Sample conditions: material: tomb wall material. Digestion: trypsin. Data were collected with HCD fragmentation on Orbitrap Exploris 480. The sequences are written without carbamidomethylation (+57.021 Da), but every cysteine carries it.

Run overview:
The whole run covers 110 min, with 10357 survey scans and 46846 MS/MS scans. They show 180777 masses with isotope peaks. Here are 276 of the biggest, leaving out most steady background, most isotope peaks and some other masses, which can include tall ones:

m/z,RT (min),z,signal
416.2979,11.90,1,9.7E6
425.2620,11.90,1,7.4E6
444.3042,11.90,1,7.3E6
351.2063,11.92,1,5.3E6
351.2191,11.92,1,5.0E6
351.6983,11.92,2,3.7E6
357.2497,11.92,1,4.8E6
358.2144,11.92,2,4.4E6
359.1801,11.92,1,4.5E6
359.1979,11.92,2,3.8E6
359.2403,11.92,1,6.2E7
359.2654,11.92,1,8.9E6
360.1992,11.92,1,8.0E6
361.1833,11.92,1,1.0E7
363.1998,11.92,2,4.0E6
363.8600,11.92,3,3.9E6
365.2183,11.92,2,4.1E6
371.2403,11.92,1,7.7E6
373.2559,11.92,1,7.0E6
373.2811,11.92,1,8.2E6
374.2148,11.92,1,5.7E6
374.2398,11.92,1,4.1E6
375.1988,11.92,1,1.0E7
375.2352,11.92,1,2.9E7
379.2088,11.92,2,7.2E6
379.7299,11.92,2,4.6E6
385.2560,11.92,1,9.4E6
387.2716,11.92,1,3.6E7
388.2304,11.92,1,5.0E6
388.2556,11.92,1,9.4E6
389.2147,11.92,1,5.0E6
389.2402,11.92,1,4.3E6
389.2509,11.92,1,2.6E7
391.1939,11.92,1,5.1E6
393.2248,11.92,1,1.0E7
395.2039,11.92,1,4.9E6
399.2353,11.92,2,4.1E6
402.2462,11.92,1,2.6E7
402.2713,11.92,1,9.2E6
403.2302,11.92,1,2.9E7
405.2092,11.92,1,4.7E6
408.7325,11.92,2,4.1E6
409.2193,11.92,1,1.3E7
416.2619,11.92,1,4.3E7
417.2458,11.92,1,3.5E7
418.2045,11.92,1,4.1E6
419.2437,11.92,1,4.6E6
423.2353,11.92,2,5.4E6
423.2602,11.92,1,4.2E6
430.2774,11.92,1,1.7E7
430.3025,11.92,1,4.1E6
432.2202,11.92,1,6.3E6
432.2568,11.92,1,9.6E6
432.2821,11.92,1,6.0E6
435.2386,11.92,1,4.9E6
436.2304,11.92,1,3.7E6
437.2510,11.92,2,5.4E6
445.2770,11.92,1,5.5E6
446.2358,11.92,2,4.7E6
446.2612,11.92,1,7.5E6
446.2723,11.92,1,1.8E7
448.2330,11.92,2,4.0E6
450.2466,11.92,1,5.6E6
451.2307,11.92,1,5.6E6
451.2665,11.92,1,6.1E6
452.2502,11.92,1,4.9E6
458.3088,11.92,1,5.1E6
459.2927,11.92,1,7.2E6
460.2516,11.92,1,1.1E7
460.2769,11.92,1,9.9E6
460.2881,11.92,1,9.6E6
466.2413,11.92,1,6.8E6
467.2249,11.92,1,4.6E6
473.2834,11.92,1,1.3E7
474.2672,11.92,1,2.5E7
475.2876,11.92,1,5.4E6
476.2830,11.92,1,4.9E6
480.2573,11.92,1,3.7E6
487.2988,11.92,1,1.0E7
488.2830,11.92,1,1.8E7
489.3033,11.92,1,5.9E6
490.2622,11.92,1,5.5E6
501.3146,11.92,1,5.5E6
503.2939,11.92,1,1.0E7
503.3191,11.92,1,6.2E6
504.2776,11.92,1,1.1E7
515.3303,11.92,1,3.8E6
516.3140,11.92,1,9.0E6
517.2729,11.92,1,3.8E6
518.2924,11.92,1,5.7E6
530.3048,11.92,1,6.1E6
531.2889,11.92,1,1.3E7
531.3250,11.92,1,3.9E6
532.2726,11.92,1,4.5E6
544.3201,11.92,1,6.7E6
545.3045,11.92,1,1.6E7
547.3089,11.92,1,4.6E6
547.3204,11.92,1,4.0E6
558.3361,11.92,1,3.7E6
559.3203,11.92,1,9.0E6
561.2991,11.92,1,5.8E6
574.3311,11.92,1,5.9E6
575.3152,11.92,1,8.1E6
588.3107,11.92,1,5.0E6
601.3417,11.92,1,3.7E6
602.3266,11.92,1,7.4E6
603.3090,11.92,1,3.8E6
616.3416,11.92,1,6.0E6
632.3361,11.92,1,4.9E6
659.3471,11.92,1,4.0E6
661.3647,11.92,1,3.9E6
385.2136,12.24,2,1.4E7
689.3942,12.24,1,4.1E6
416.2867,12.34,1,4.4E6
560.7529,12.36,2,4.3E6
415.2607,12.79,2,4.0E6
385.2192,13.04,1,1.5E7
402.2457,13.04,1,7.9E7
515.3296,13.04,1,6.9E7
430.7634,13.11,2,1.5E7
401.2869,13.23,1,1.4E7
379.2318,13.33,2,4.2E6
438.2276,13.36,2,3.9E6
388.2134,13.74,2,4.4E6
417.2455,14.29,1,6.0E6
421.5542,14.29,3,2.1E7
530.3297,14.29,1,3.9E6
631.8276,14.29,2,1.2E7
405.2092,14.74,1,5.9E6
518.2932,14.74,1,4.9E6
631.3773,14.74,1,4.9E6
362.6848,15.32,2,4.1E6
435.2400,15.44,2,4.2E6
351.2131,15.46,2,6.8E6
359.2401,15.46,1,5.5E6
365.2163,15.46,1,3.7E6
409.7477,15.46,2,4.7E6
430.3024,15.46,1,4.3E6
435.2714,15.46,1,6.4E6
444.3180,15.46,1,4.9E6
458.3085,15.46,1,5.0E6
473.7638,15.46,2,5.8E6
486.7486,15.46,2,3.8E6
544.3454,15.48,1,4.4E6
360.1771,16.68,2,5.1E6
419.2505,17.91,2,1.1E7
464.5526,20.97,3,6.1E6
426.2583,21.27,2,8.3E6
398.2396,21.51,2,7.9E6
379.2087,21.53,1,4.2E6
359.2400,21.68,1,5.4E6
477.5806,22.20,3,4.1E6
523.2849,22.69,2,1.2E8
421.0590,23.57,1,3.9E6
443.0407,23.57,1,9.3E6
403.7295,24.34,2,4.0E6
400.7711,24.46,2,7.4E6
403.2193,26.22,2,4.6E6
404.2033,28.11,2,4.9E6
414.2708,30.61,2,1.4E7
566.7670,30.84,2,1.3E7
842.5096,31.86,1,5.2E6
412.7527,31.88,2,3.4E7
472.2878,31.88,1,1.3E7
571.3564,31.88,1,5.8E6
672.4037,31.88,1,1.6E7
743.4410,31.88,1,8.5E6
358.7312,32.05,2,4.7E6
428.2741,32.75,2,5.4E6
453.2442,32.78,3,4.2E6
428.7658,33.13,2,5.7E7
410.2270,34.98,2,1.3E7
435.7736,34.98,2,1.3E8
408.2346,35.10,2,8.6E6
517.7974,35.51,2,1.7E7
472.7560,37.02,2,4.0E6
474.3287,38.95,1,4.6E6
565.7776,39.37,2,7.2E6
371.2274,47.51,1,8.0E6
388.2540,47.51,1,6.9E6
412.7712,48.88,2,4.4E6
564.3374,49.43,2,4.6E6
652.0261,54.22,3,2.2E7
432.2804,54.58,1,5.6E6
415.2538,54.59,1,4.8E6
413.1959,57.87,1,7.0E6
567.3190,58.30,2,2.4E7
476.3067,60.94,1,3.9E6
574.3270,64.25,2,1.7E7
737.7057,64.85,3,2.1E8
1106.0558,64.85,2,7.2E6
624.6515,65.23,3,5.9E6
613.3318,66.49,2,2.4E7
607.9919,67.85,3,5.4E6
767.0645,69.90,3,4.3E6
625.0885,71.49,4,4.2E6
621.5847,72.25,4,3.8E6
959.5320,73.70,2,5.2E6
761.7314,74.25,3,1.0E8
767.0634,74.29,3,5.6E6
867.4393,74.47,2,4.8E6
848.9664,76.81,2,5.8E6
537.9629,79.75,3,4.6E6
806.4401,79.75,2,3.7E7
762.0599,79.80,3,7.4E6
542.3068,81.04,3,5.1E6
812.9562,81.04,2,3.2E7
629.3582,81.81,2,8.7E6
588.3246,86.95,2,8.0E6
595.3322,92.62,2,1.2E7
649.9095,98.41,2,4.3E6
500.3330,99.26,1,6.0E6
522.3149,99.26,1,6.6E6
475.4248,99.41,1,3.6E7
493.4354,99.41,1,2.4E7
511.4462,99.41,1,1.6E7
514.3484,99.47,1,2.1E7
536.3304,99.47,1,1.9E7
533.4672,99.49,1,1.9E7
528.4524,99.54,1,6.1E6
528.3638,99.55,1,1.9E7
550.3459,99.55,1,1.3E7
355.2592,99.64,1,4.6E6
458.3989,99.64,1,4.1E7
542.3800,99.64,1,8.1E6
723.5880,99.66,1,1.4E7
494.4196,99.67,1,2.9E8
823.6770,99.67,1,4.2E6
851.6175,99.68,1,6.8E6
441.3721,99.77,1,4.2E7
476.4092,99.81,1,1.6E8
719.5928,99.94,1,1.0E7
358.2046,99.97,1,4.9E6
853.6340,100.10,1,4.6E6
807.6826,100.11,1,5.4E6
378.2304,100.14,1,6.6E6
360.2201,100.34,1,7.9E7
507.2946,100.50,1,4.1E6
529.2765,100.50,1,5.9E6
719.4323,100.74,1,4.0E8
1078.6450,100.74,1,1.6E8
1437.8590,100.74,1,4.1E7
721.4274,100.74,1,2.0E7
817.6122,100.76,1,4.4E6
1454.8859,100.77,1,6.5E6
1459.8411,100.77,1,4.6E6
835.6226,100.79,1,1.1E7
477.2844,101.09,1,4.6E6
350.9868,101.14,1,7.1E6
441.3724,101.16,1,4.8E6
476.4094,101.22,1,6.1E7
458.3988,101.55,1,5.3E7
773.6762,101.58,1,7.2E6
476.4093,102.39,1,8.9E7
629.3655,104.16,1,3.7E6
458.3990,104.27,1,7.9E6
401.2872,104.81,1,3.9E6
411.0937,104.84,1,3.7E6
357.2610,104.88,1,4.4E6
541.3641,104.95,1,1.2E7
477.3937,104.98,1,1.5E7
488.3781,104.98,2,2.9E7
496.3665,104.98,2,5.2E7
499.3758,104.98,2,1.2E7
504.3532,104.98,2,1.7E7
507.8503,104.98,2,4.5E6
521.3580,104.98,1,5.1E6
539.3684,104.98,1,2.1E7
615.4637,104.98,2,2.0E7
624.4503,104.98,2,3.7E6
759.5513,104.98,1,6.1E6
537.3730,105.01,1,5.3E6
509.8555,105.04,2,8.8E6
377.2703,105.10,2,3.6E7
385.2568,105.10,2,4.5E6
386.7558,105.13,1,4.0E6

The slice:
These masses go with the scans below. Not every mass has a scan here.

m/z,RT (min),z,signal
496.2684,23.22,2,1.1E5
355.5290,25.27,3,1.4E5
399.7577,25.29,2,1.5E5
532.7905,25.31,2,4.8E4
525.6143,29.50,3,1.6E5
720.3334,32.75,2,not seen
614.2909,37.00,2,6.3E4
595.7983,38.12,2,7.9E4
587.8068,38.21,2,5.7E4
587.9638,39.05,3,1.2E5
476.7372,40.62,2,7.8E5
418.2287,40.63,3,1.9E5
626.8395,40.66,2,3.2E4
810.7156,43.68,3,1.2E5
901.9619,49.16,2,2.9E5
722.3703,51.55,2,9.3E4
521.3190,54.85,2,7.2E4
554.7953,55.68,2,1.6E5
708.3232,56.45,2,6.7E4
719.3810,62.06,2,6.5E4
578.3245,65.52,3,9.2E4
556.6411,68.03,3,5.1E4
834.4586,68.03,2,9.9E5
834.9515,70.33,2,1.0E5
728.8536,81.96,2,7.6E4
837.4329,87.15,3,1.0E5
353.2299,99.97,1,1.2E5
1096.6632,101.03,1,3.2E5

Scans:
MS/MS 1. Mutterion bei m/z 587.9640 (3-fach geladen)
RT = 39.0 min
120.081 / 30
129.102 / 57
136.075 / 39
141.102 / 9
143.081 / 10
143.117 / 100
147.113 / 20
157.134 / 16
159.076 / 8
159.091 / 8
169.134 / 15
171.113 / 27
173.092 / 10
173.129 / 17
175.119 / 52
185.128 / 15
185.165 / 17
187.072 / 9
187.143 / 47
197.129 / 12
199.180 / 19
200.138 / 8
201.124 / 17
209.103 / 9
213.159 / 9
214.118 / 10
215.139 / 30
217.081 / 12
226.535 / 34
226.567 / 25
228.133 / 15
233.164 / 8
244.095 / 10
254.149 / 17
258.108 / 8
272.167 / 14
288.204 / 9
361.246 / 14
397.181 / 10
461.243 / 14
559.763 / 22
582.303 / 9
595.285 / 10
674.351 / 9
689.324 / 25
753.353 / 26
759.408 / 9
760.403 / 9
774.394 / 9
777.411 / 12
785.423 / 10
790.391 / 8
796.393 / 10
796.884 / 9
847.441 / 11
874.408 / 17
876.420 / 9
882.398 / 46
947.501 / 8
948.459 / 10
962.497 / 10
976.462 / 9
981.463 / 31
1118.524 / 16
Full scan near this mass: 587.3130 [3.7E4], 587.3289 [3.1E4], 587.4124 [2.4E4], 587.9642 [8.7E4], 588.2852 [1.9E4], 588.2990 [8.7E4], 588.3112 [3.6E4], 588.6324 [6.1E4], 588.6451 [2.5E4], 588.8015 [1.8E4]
Explained peaks: a2 (143.117), y1 (175.119), y7 (882.398), Imm-Y (136.075), y8 (981.463), b2 (171.113), y6 (753.353), y12^2+ (689.324), y9^2+ (559.763), b3-18 (254.149), y9 (1118.524), y4 (461.243), y14^2+ (796.393), int(STAH) (397.181), y10^2+ (595.285)
Peptide call: GITISTAHVEYQ[+0.9840]TANR
Confidence: fairly high
Alternative assignments: GITISTAHVEYQTAN[+0.9840]R - very low

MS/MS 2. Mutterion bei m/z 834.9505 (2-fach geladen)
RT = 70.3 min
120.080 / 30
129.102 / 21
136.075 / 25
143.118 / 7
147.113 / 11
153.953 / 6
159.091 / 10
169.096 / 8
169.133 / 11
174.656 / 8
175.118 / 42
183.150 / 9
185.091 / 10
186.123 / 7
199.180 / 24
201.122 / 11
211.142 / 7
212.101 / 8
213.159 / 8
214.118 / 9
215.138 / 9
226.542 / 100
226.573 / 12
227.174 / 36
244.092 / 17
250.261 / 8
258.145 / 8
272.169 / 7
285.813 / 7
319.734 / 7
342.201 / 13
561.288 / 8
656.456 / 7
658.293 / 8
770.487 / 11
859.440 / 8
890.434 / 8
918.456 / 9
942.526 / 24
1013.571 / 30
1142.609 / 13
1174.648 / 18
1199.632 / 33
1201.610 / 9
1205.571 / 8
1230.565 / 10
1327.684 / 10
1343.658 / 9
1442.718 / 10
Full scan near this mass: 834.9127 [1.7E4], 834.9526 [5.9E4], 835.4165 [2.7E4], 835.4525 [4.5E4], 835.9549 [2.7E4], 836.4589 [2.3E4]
Explained peaks: y1 (175.118), b2 (227.174), y12 (1199.632), y10 (1013.571), y9 (942.526), a2 (199.180), int(AGD) (244.092), b3 (342.201), y11 (1142.609), y7 (770.487), y13 (1327.684), y14 (1442.718)
Peptide call: LLDQGQ[+0.9840]AGDNVGLLVR
Confidence: high
Alternative assignments: none close

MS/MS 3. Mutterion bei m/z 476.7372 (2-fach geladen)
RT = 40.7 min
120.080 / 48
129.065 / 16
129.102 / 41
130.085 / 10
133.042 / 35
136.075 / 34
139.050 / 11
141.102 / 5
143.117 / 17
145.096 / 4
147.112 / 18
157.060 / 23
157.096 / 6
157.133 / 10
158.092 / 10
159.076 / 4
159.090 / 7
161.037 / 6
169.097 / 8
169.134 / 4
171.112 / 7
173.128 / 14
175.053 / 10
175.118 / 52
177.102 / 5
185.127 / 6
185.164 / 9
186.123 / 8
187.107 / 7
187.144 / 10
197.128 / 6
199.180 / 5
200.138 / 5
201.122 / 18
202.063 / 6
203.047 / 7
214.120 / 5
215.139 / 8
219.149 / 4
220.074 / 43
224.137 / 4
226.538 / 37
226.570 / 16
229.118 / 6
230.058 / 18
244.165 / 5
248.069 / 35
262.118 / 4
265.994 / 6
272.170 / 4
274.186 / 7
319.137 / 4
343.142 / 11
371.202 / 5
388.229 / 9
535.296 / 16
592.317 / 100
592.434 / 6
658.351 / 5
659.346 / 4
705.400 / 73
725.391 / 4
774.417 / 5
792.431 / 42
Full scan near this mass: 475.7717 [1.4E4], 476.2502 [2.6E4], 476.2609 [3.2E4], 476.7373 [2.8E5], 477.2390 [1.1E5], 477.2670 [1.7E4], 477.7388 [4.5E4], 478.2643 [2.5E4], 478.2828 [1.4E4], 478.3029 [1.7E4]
Explained peaks: y5 (592.317), y6 (705.400), y1 (175.118), Imm-F (120.080), a2 (220.074), y7 (792.431), a1 (133.042), b2 (248.069), b2-18 (230.058), int(SL) (201.122), int(LG-28) (143.117), y4 (535.296), int(SL-28) (173.128), b3-18 (343.142), y1-17 (158.092), y3 (388.229), int(NV-28) (186.123), y2 (274.186), int(LG) (171.112), y7-18 (774.417), y3-17 (371.202), int(NV) (214.120), int(FN) (262.118), int(GFN) (319.137)
Peptide call: CSLGFNVR
Confidence: high
Alternative assignments: none close

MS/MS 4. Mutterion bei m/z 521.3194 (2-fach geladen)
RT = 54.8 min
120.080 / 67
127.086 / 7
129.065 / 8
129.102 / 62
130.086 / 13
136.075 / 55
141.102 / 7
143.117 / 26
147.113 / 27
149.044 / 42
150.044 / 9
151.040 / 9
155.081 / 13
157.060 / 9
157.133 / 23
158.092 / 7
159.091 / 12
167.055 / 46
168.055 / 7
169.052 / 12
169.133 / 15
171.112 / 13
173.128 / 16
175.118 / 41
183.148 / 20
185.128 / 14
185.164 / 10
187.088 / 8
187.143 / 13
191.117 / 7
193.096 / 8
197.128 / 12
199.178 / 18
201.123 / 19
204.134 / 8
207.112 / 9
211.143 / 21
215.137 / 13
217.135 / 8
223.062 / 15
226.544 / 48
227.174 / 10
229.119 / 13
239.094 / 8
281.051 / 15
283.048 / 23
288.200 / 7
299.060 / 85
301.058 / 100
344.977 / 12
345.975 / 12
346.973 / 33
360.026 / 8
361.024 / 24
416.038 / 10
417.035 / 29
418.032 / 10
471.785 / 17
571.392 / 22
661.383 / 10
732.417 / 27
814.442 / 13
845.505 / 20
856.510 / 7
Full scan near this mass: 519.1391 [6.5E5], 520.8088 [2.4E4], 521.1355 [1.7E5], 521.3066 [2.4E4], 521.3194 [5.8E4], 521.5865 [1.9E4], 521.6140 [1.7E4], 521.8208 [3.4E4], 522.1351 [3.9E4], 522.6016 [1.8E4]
Explained peaks: y1-18 (129.102), y8 (732.417), y1 (147.113), y9 (845.505), y10^2+ (471.785), a2 (169.133), y1-17 (130.086), b2 (197.128), y7 (661.383), y2 (204.134)
Peptide call: VPLASGLLSGK
Confidence: fairly high
Alternative assignments: none close

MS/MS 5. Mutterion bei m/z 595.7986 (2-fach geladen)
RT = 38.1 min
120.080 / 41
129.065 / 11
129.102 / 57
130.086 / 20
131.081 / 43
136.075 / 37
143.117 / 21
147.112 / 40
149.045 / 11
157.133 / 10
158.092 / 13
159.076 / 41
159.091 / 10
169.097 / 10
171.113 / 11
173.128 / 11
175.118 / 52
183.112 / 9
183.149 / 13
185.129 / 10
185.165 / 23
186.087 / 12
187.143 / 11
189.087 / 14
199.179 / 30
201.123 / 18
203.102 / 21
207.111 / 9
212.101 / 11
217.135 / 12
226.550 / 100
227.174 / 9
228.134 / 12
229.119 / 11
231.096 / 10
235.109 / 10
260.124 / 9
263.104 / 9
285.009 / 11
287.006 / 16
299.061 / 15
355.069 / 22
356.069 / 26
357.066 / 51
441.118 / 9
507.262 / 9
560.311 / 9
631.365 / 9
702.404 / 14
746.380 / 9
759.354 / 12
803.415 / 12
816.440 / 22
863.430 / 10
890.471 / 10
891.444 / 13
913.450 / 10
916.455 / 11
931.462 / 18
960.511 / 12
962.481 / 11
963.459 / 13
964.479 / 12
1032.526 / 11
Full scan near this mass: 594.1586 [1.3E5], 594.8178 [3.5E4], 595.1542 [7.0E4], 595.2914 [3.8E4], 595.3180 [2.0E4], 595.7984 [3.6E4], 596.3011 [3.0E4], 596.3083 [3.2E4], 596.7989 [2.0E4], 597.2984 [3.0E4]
Explained peaks: no ion series assigned
Peptide call: no peptide assigned

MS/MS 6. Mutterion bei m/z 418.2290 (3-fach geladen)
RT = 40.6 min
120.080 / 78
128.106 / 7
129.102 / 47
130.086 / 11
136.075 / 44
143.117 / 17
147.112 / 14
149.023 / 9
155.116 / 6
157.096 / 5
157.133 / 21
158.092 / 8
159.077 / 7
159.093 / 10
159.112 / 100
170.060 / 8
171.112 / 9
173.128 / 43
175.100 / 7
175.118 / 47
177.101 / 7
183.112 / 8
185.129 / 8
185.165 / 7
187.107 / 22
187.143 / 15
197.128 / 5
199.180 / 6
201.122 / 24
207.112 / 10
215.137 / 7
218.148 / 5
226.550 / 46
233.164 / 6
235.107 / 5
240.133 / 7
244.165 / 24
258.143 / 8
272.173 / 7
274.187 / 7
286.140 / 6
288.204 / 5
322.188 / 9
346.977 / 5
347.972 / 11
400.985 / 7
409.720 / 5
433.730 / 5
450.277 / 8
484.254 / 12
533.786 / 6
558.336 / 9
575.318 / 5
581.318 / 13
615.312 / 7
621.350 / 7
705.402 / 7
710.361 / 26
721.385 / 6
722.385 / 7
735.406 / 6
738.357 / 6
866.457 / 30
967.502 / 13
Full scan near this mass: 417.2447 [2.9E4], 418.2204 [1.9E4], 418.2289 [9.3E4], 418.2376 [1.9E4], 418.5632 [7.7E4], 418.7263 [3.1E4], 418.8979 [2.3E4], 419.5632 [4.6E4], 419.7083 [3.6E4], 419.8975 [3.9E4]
Explained peaks: a2 (159.112), Imm-F (120.080), y1-18 (129.102), y7 (866.457), y5 (710.361), b2 (187.107), y1 (147.112), y4 (581.318), y8 (967.502), y8^2+ (484.254), y1-17 (130.086), int(VTG) (258.143), y3 (450.277), int(VTG-18) (240.133), int(GVE) (286.140), y9^2+ (533.786), y7^2+ (433.730)
Peptide call: SVVTGVEMFRK
Confidence: high
Alternative assignments: none close

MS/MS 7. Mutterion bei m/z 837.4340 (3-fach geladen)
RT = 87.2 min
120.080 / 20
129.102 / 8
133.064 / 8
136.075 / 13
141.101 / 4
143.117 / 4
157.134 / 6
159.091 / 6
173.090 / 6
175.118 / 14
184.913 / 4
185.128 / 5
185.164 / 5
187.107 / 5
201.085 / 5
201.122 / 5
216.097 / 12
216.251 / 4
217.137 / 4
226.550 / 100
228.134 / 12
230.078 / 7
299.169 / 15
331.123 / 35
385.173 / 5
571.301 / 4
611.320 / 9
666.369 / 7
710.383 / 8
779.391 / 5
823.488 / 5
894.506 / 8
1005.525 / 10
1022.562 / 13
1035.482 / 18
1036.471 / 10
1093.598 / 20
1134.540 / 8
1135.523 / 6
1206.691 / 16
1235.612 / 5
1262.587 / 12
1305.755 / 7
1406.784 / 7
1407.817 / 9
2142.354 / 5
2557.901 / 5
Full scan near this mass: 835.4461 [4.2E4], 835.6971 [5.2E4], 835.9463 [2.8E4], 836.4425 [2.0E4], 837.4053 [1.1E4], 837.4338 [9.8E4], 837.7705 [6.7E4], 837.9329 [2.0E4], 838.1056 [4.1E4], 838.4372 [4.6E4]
Explained peaks: b3 (331.123), y10 (1093.598), y11 (1206.691), y1 (175.118), y9 (1022.562), b2 (216.097), int(VAG) (228.134), y20^2+ (1005.525), y5 (611.320), y8 (894.506), y6 (710.383), y12 (1305.755), y13 (1406.784), y7 (823.488)
Peptide call: TNDVAGDGTTTATVLAQALVHEGLR
Confidence: high
Alternative assignments: none close

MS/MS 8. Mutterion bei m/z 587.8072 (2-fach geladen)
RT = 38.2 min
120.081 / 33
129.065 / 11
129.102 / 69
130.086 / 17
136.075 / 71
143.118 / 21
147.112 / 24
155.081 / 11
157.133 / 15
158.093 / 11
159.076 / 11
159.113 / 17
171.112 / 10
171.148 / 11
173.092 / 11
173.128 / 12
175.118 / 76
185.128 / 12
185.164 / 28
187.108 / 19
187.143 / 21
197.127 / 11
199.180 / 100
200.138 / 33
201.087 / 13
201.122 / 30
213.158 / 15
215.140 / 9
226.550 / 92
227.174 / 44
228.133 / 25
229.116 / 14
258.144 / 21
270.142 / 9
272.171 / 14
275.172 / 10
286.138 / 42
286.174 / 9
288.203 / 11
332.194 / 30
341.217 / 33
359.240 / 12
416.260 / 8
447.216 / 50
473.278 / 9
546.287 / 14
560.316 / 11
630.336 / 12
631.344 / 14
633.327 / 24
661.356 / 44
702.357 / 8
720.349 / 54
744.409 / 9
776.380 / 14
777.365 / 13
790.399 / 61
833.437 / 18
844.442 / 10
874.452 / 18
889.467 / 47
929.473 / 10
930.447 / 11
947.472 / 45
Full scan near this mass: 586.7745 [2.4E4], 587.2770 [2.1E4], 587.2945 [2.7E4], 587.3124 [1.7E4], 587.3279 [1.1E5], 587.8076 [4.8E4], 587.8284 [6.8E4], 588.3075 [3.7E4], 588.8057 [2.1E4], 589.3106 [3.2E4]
Explained peaks: y1 (175.118), y7 (790.399), y8 (889.467), y6 (661.356), b3 (286.138), a3 (258.144), y2 (288.203), y5 (560.316), y1-17 (158.093), y4 (473.278), y3 (416.260)
Peptide call: DGLVETSGQLR
Confidence: high
Alternative assignments: none close

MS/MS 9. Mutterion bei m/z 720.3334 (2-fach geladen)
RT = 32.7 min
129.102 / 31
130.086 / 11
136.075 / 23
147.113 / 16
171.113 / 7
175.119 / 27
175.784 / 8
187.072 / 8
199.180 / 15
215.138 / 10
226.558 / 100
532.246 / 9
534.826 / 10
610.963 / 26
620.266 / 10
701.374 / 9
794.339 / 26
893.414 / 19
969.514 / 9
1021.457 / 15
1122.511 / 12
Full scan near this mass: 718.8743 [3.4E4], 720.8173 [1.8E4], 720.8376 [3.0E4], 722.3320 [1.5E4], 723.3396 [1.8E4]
Explained peaks: y1 (175.119), y6 (794.339), y7 (893.414), y8 (1021.457), y9 (1122.511), y4 (532.246), b2 (171.113)
Peptide call: LGM[+15.9949]TQVFDENNR
Confidence: high
Alternative assignments: none close

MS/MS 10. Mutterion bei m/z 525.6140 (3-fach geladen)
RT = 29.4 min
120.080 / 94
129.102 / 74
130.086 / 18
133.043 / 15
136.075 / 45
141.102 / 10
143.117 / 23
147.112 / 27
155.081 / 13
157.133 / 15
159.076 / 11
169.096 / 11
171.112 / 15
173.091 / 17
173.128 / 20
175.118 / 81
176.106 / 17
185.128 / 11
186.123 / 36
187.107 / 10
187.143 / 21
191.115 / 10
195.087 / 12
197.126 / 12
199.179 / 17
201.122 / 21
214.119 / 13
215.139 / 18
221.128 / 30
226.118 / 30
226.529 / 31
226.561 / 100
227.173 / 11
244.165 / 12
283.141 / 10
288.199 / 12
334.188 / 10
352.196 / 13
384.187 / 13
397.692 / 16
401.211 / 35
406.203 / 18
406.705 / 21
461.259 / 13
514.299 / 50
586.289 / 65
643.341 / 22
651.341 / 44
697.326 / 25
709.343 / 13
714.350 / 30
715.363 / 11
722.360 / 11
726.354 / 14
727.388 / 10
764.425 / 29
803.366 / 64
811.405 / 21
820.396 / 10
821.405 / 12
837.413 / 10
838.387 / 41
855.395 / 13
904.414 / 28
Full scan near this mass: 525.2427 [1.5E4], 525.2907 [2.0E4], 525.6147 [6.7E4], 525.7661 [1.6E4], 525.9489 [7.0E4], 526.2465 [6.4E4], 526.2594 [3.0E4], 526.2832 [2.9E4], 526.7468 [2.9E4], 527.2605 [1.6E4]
Explained peaks: y1 (175.118), y5 (586.289), b6 (651.341), y3 (401.211), y6 (714.350), b7 (764.425), y6-17 (697.326), a2 (187.143), y7 (811.405), b2 (215.139), y7^2+ (406.203), y7-17^2+ (397.692), b3 (352.196), y3-17 (384.187), b2-18 (197.126), y13-18^2+ (722.360), b3-18 (334.188)
Peptide call: ITHLGELPQGQPER
Confidence: high
Alternative assignments: none close

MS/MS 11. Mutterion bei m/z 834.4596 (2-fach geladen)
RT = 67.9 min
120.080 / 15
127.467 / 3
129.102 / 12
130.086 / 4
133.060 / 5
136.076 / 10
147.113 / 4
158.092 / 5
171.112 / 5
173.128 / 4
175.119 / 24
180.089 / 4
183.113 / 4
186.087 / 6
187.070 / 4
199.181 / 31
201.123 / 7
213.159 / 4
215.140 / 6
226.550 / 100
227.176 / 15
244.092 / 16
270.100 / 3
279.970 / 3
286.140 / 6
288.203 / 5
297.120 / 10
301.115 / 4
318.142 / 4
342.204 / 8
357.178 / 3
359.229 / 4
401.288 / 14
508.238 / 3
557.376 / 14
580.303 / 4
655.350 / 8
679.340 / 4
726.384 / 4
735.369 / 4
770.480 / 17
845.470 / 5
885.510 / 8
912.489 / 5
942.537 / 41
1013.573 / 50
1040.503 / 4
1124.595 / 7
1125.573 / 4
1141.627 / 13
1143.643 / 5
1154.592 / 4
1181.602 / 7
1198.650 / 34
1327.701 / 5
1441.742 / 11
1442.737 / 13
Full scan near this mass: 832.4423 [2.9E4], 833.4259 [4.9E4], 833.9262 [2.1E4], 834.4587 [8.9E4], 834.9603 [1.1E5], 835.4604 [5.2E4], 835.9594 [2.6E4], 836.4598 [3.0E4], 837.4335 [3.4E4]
Compared with scan 2, this peptide measures about 0.98 Da lighter. The peaks in common include that scan's b2, b3, y1, y7, y9 and y10. Moved by the same mass: that scan's y11 to 1141.627, y12 to 1198.650, y14 to 1441.742.
Explained peaks: y10 (1013.573), y9 (942.537), y12 (1198.650), a2 (199.181), y1 (175.119), y7 (770.480), int(DQ) (244.092), b2 (227.176), y5 (557.376), y14 isotope (1442.737), y11 (1141.627), y14 (1441.742), b3 (342.204), b6 (655.350), y8 (885.510), y11-17 (1124.595), int(QG) (186.087), y1-17 (158.092), int(GL) (171.112), int(LV) (213.159), b7 (726.384), int(DQG) (301.115), int(LDQ) (357.178)
Peptide call: LLDQGQAGDNVGLLVR
Confidence: high
Alternative assignments: none close

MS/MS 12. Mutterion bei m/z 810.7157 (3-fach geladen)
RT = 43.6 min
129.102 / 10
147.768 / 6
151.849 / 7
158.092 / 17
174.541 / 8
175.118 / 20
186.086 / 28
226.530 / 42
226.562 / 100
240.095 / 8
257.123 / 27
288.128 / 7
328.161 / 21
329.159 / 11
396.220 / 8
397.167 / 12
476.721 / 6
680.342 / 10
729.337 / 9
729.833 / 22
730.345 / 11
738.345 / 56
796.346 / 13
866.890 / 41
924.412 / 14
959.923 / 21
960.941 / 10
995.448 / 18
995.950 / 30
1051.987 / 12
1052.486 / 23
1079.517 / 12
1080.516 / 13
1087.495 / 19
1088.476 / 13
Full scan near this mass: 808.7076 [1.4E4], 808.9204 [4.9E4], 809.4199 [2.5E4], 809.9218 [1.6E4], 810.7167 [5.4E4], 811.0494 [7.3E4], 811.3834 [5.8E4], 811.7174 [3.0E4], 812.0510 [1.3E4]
Explained peaks: y13^2+ (738.345), y16^2+ (866.890), y19^2+ isotope (995.950), b2 (186.086), b3 (257.123), b12 (1052.486), y13-17^2+ (729.833), y18^2+ (959.923), b4 (328.161), y1 (175.118), y21^2+ (1087.495), y19^2+ (995.448), a2 (158.092), y17^2+ (924.412), y9 isotope (1080.516), y20^2+ (1051.987), int(PPSD) (397.167), y9 (1079.517), y5 (680.342), y13-18^2+ (729.337), b3-17 (240.095)
Peptide call: NAAALAADGAEPPSDLNGDADYRR
Confidence: high
Alternative assignments: none close

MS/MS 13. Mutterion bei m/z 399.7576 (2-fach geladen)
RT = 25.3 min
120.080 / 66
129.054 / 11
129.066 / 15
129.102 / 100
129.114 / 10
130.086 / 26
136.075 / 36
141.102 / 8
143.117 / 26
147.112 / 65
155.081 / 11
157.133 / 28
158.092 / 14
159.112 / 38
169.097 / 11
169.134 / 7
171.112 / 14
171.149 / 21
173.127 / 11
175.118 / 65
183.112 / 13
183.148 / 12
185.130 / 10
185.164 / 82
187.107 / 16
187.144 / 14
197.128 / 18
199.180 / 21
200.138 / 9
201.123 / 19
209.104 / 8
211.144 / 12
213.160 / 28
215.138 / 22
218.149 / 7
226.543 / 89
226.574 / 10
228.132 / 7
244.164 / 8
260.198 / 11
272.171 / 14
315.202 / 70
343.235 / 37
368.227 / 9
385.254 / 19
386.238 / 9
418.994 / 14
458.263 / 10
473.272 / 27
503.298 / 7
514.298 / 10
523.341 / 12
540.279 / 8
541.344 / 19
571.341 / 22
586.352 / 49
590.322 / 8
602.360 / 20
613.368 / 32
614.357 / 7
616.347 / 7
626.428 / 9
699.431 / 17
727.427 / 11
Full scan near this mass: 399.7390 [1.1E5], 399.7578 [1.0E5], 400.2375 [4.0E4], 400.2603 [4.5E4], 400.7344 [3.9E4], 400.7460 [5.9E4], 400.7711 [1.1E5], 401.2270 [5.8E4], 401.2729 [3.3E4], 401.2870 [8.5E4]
Explained peaks: y1-18 (129.102), a2 (185.164), y3 (315.202), y1 (147.112), y6 (586.352), b2 (213.160), y5 (473.272), y1-17 (130.086), y2-17 (201.123), y7 (699.431), y4-18 (368.227), y4 (386.238), y2-18 (200.138), y5-18^2+ (228.132), y2 (218.149)
Peptide call: VLISAPAK
Confidence: medium
Alternative assignments: VIISAPAK - very low

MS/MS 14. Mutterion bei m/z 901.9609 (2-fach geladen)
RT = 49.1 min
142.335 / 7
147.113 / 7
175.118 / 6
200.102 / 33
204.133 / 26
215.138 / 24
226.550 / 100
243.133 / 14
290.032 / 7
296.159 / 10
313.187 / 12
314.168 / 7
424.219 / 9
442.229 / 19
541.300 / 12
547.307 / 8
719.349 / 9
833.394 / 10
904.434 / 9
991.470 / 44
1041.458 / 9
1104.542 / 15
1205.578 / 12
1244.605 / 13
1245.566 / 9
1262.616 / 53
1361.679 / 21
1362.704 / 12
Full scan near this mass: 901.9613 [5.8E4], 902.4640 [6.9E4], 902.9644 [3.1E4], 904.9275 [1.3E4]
Explained peaks: y13 (1262.616), y10 (991.470), int(AQ) (200.102), y2 (204.133), a2 (215.138), y14 (1361.679), b4 (442.229), y11 (1104.542), b2 (243.133), y13-18 (1244.605), int(IAQ) (313.187), b5 (541.300), y12 (1205.578), b3-18 (296.159), y8 (833.394), y13-17 (1245.566), y7 (719.349), b4-18 (424.219), y9 (904.434), y5 (547.307), b3 (314.168), y1 (147.113)
Peptide call: EIAQVGTISANGDETIGK
Confidence: high
Alternative assignments: none close

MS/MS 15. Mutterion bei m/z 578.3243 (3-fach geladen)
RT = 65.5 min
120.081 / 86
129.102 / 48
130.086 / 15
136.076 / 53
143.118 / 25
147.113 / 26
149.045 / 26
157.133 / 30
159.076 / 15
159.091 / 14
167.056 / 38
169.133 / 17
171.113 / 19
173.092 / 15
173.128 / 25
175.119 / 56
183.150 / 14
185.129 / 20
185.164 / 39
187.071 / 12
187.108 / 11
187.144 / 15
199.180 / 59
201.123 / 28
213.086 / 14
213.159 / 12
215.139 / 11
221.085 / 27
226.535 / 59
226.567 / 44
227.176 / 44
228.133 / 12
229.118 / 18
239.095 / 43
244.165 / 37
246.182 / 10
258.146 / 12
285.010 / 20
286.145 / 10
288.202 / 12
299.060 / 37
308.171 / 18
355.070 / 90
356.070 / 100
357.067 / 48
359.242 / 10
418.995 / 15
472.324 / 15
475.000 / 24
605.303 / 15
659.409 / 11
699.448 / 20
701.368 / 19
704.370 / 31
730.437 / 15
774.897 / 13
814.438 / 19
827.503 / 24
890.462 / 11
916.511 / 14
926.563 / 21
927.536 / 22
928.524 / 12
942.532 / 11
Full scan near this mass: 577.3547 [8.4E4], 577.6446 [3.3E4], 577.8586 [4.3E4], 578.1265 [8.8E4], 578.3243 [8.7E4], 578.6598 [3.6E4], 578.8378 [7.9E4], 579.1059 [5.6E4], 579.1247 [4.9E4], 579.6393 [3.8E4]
Explained peaks: y1-18 (129.102), b7 (704.370), y1 (147.113), b3 (308.171), y7 (730.437), b6 (605.303), y1-17 (130.086), y9 (916.511), y2-17 (258.146), y6 (659.409)
Peptide call: GHLPAEVLDAAAVTIQK
Confidence: fairly high
Alternative assignments: none close

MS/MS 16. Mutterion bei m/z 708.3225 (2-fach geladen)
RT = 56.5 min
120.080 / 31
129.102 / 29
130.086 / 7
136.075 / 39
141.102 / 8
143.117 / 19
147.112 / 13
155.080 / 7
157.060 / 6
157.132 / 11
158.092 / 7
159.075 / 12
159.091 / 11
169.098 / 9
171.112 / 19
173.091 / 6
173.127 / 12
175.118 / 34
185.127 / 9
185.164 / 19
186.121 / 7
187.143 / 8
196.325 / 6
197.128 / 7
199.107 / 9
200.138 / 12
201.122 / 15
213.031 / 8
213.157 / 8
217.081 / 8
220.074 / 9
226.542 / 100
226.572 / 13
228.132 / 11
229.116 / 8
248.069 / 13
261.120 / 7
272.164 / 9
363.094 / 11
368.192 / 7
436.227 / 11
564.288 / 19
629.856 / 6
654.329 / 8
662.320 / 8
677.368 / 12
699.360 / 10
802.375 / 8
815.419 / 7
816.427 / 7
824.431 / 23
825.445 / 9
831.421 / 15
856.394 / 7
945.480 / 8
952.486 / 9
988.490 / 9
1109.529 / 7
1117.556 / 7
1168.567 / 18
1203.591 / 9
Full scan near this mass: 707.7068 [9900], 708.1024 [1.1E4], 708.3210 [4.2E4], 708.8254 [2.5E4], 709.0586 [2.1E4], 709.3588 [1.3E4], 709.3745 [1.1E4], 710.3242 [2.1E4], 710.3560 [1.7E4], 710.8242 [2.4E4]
Explained peaks: y1 (175.118), Imm-F (120.080), y7 (824.431), y5 (564.288), y10 (1168.567), b2 (248.069), y6 (677.368), y4 (436.227), b3 (363.094), y8 (952.486), a2 (220.074), y1-17 (158.092)
Peptide call: SCDTQFIQFGGR
Confidence: high
Alternative assignments: none close

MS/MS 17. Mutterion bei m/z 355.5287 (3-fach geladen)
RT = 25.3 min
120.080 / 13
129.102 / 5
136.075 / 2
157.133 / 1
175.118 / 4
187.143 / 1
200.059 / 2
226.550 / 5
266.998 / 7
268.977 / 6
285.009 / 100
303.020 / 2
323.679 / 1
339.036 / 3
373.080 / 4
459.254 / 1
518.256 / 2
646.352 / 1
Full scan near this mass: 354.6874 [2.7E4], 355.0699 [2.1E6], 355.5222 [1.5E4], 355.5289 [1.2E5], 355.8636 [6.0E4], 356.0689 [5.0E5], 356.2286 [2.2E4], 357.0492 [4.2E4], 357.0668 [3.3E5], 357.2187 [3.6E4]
Explained peaks: Imm-F (120.080), y1 (175.118), y4 (518.256), y5 (646.352), y8^2+ (459.254), y5^2+ (323.679)
Peptide call: FGTLKDVER
Confidence: fairly high
Alternative assignments: none close

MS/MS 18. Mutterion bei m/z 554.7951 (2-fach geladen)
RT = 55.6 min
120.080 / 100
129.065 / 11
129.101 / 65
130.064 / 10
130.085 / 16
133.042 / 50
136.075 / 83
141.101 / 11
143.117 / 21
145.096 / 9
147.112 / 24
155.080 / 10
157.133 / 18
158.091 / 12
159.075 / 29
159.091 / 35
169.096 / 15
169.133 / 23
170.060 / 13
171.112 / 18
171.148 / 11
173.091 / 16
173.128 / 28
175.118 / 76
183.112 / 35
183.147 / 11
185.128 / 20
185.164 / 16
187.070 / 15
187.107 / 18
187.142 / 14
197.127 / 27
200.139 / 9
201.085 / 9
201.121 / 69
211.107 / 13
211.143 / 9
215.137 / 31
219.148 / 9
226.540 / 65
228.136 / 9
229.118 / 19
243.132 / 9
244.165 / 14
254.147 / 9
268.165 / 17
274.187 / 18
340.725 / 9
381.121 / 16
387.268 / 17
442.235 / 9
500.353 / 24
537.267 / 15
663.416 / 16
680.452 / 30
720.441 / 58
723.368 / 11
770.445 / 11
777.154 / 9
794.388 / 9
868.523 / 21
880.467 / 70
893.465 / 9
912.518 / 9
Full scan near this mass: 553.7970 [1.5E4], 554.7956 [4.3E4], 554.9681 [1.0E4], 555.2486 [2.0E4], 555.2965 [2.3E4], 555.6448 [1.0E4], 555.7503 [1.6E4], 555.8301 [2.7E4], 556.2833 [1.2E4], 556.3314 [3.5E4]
Explained peaks: Imm-Y (136.075), y1 (175.118), y7 (880.467), a2 (201.121), y6 (720.441), Imm-C(cam) (133.042), y4 (500.353), b2 (229.118), y2 (274.187), y3 (387.268), int(CGY) (381.121), y5 (663.416), b2-18 (211.107), y1-17 (158.091)
Peptide call: EVCGYLLVR
Confidence: high
Alternative assignments: none close

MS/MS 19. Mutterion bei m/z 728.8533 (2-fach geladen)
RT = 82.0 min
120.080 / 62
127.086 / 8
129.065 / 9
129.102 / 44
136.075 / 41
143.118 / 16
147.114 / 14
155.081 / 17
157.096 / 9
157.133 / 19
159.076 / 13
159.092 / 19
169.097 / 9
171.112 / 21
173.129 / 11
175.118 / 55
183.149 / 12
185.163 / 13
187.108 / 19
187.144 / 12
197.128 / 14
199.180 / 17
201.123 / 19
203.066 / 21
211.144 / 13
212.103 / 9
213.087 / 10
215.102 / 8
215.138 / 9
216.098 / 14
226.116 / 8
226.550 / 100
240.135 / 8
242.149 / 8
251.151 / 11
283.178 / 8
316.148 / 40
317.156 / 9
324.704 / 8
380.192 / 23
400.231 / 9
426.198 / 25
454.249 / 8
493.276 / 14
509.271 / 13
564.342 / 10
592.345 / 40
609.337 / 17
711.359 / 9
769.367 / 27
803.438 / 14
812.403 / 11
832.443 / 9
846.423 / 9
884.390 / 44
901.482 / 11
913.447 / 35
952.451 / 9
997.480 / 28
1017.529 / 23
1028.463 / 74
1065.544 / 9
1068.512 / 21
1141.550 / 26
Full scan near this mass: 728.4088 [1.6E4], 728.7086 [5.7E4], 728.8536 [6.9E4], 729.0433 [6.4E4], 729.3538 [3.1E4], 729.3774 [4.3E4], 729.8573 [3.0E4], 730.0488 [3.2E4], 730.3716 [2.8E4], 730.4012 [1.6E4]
Explained peaks: y8 (1028.463), y1 (175.118), Imm-Y (136.075), b3 (316.148), y7 (913.447), y9 (1141.550), b2 (203.066), y6 (812.403), y5 (711.359)
Peptide call: SDLIDTTEMYLR
Confidence: high
Alternative assignments: none close

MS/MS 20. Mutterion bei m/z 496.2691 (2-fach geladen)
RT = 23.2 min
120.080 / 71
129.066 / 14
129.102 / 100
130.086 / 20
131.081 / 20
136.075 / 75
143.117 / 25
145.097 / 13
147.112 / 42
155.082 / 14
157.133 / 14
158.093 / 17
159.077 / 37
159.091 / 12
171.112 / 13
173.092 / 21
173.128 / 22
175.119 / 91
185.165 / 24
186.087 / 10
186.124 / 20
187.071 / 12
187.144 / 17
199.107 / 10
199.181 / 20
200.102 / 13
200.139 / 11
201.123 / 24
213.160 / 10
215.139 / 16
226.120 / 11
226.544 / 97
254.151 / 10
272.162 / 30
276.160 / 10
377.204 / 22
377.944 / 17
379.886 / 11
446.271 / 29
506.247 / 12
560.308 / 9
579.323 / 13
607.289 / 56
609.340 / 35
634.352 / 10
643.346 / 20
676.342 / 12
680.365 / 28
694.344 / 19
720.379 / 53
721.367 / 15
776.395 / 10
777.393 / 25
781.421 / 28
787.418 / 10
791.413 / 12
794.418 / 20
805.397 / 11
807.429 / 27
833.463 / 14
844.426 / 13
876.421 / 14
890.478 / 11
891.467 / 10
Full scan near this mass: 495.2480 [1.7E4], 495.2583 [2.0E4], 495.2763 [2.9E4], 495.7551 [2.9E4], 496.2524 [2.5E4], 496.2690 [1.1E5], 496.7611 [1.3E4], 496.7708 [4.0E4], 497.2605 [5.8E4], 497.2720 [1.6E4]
Explained peaks: y1-18 (129.102), y5 (607.289), y6 (720.379), y1 (147.112), b2 (159.077), b3 (272.162), y3 (377.204), y1-17 (130.086), a2 (131.081), y7 (833.463), y4 (506.247), y8 (890.478), b3-18 (254.151), y2 (276.160)
Peptide call: TGLITETEK
Confidence: high
Alternative assignments: none close

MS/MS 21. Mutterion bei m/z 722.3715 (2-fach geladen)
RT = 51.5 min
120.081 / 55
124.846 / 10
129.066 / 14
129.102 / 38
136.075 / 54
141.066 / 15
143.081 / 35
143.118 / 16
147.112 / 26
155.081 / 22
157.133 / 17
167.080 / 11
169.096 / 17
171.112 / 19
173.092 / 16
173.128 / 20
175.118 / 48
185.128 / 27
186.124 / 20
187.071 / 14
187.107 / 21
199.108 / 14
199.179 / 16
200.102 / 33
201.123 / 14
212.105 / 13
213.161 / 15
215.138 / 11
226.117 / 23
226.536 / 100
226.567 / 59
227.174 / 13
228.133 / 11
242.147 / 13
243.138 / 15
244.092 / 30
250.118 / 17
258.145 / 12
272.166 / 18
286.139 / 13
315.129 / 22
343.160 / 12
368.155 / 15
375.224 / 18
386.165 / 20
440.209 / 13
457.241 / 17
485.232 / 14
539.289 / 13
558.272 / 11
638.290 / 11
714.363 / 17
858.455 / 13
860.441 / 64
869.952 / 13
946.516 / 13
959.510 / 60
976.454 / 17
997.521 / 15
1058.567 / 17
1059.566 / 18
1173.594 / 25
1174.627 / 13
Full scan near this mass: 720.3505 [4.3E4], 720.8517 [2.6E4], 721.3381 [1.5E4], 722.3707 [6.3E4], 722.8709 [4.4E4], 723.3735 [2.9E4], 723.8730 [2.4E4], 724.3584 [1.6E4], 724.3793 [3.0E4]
Explained peaks: no ion series assigned
Peptide call: no peptide assigned

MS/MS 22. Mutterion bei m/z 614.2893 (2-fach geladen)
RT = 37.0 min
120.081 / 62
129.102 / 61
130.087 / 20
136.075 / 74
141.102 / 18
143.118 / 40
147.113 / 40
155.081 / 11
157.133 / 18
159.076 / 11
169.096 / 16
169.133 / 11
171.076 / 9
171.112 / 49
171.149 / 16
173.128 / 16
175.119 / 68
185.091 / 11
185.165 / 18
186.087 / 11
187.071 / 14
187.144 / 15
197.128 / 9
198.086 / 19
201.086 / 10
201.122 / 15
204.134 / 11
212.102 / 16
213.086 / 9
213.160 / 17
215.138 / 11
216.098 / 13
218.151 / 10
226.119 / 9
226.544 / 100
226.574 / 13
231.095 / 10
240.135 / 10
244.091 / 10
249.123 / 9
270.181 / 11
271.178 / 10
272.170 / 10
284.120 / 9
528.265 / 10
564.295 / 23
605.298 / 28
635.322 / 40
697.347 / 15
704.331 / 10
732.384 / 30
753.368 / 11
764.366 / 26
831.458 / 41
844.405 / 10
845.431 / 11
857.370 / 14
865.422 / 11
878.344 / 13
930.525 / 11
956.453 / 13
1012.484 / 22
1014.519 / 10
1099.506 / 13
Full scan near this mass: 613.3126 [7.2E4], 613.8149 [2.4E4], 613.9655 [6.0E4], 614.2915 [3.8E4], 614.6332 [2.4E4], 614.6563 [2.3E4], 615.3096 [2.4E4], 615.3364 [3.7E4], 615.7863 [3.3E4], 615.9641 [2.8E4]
Explained peaks: y1 (175.119), Imm-F (120.081), y6 (635.322), parent-18^2+ (605.298), y7 (764.366), y5 (564.295), y9 (1012.484), b2-18 (198.086), y10 (1099.506), b2 (216.098), y8 (865.422)
Peptide call: QSFTEAGFGQR
Confidence: high
Alternative assignments: none close

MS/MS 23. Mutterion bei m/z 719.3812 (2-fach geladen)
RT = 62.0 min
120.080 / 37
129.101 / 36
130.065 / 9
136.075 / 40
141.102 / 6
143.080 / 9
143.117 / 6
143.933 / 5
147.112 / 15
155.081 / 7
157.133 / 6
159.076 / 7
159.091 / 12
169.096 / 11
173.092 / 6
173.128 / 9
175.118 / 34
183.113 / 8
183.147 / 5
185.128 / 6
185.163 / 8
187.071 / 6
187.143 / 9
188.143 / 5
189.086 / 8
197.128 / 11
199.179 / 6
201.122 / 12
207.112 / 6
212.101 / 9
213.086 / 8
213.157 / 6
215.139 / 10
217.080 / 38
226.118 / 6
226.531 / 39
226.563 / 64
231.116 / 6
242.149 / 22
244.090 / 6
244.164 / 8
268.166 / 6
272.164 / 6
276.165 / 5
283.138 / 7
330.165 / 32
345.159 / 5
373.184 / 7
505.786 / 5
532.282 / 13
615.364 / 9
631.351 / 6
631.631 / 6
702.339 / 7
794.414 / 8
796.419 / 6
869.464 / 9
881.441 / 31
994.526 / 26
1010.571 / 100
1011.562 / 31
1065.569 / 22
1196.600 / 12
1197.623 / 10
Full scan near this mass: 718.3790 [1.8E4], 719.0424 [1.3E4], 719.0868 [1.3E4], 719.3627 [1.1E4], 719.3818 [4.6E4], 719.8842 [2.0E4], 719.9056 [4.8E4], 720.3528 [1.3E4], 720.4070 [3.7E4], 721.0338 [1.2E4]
Explained peaks: Imm-Y (136.075), y1 (175.118), y8 (881.441), y9 (994.526), b3 (242.149), y10 (1065.569), y5 (532.282), y11 (1196.600), b2 (143.080), y7 (794.414), b4 (373.184), y6 (631.351)
Peptide call: AAVMALSYVAQSAR
Confidence: high
Alternative assignments: none close

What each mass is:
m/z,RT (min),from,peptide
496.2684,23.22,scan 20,TGLITETEK
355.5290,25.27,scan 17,FGTLKDVER
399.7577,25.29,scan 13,VLISAPAK (I or L uncertain)
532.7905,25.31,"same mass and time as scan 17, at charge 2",FGTLKDVER
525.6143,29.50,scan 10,ITHLGELPQGQPER
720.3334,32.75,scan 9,LGM[+15.9949]TQVFDENNR
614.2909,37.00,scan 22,QSFTEAGFGQR
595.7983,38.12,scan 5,unlabelled
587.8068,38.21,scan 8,DGLVETSGQLR
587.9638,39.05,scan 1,GITISTAHVEYQ[+0.9840]TANR (site uncertain)
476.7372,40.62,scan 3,CSLGFNVR
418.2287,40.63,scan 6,SVVTGVEMFRK
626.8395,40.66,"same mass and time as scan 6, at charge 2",SVVTGVEMFRK
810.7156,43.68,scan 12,NAAALAADGAEPPSDLNGDADYRR
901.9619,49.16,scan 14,EIAQVGTISANGDETIGK
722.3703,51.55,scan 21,unlabelled
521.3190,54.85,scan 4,VPLASGLLSGK
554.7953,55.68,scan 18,EVCGYLLVR
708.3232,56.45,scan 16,SCDTQFIQFGGR
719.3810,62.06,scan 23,AAVMALSYVAQSAR
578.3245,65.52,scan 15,GHLPAEVLDAAAVTIQK
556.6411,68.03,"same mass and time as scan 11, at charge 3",LLDQGQAGDNVGLLVR
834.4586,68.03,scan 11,LLDQGQAGDNVGLLVR
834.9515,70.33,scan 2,LLDQGQ[+0.9840]AGDNVGLLVR
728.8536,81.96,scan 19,SDLIDTTEMYLR
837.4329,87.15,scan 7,TNDVAGDGTTTATVLAQALVHEGLR
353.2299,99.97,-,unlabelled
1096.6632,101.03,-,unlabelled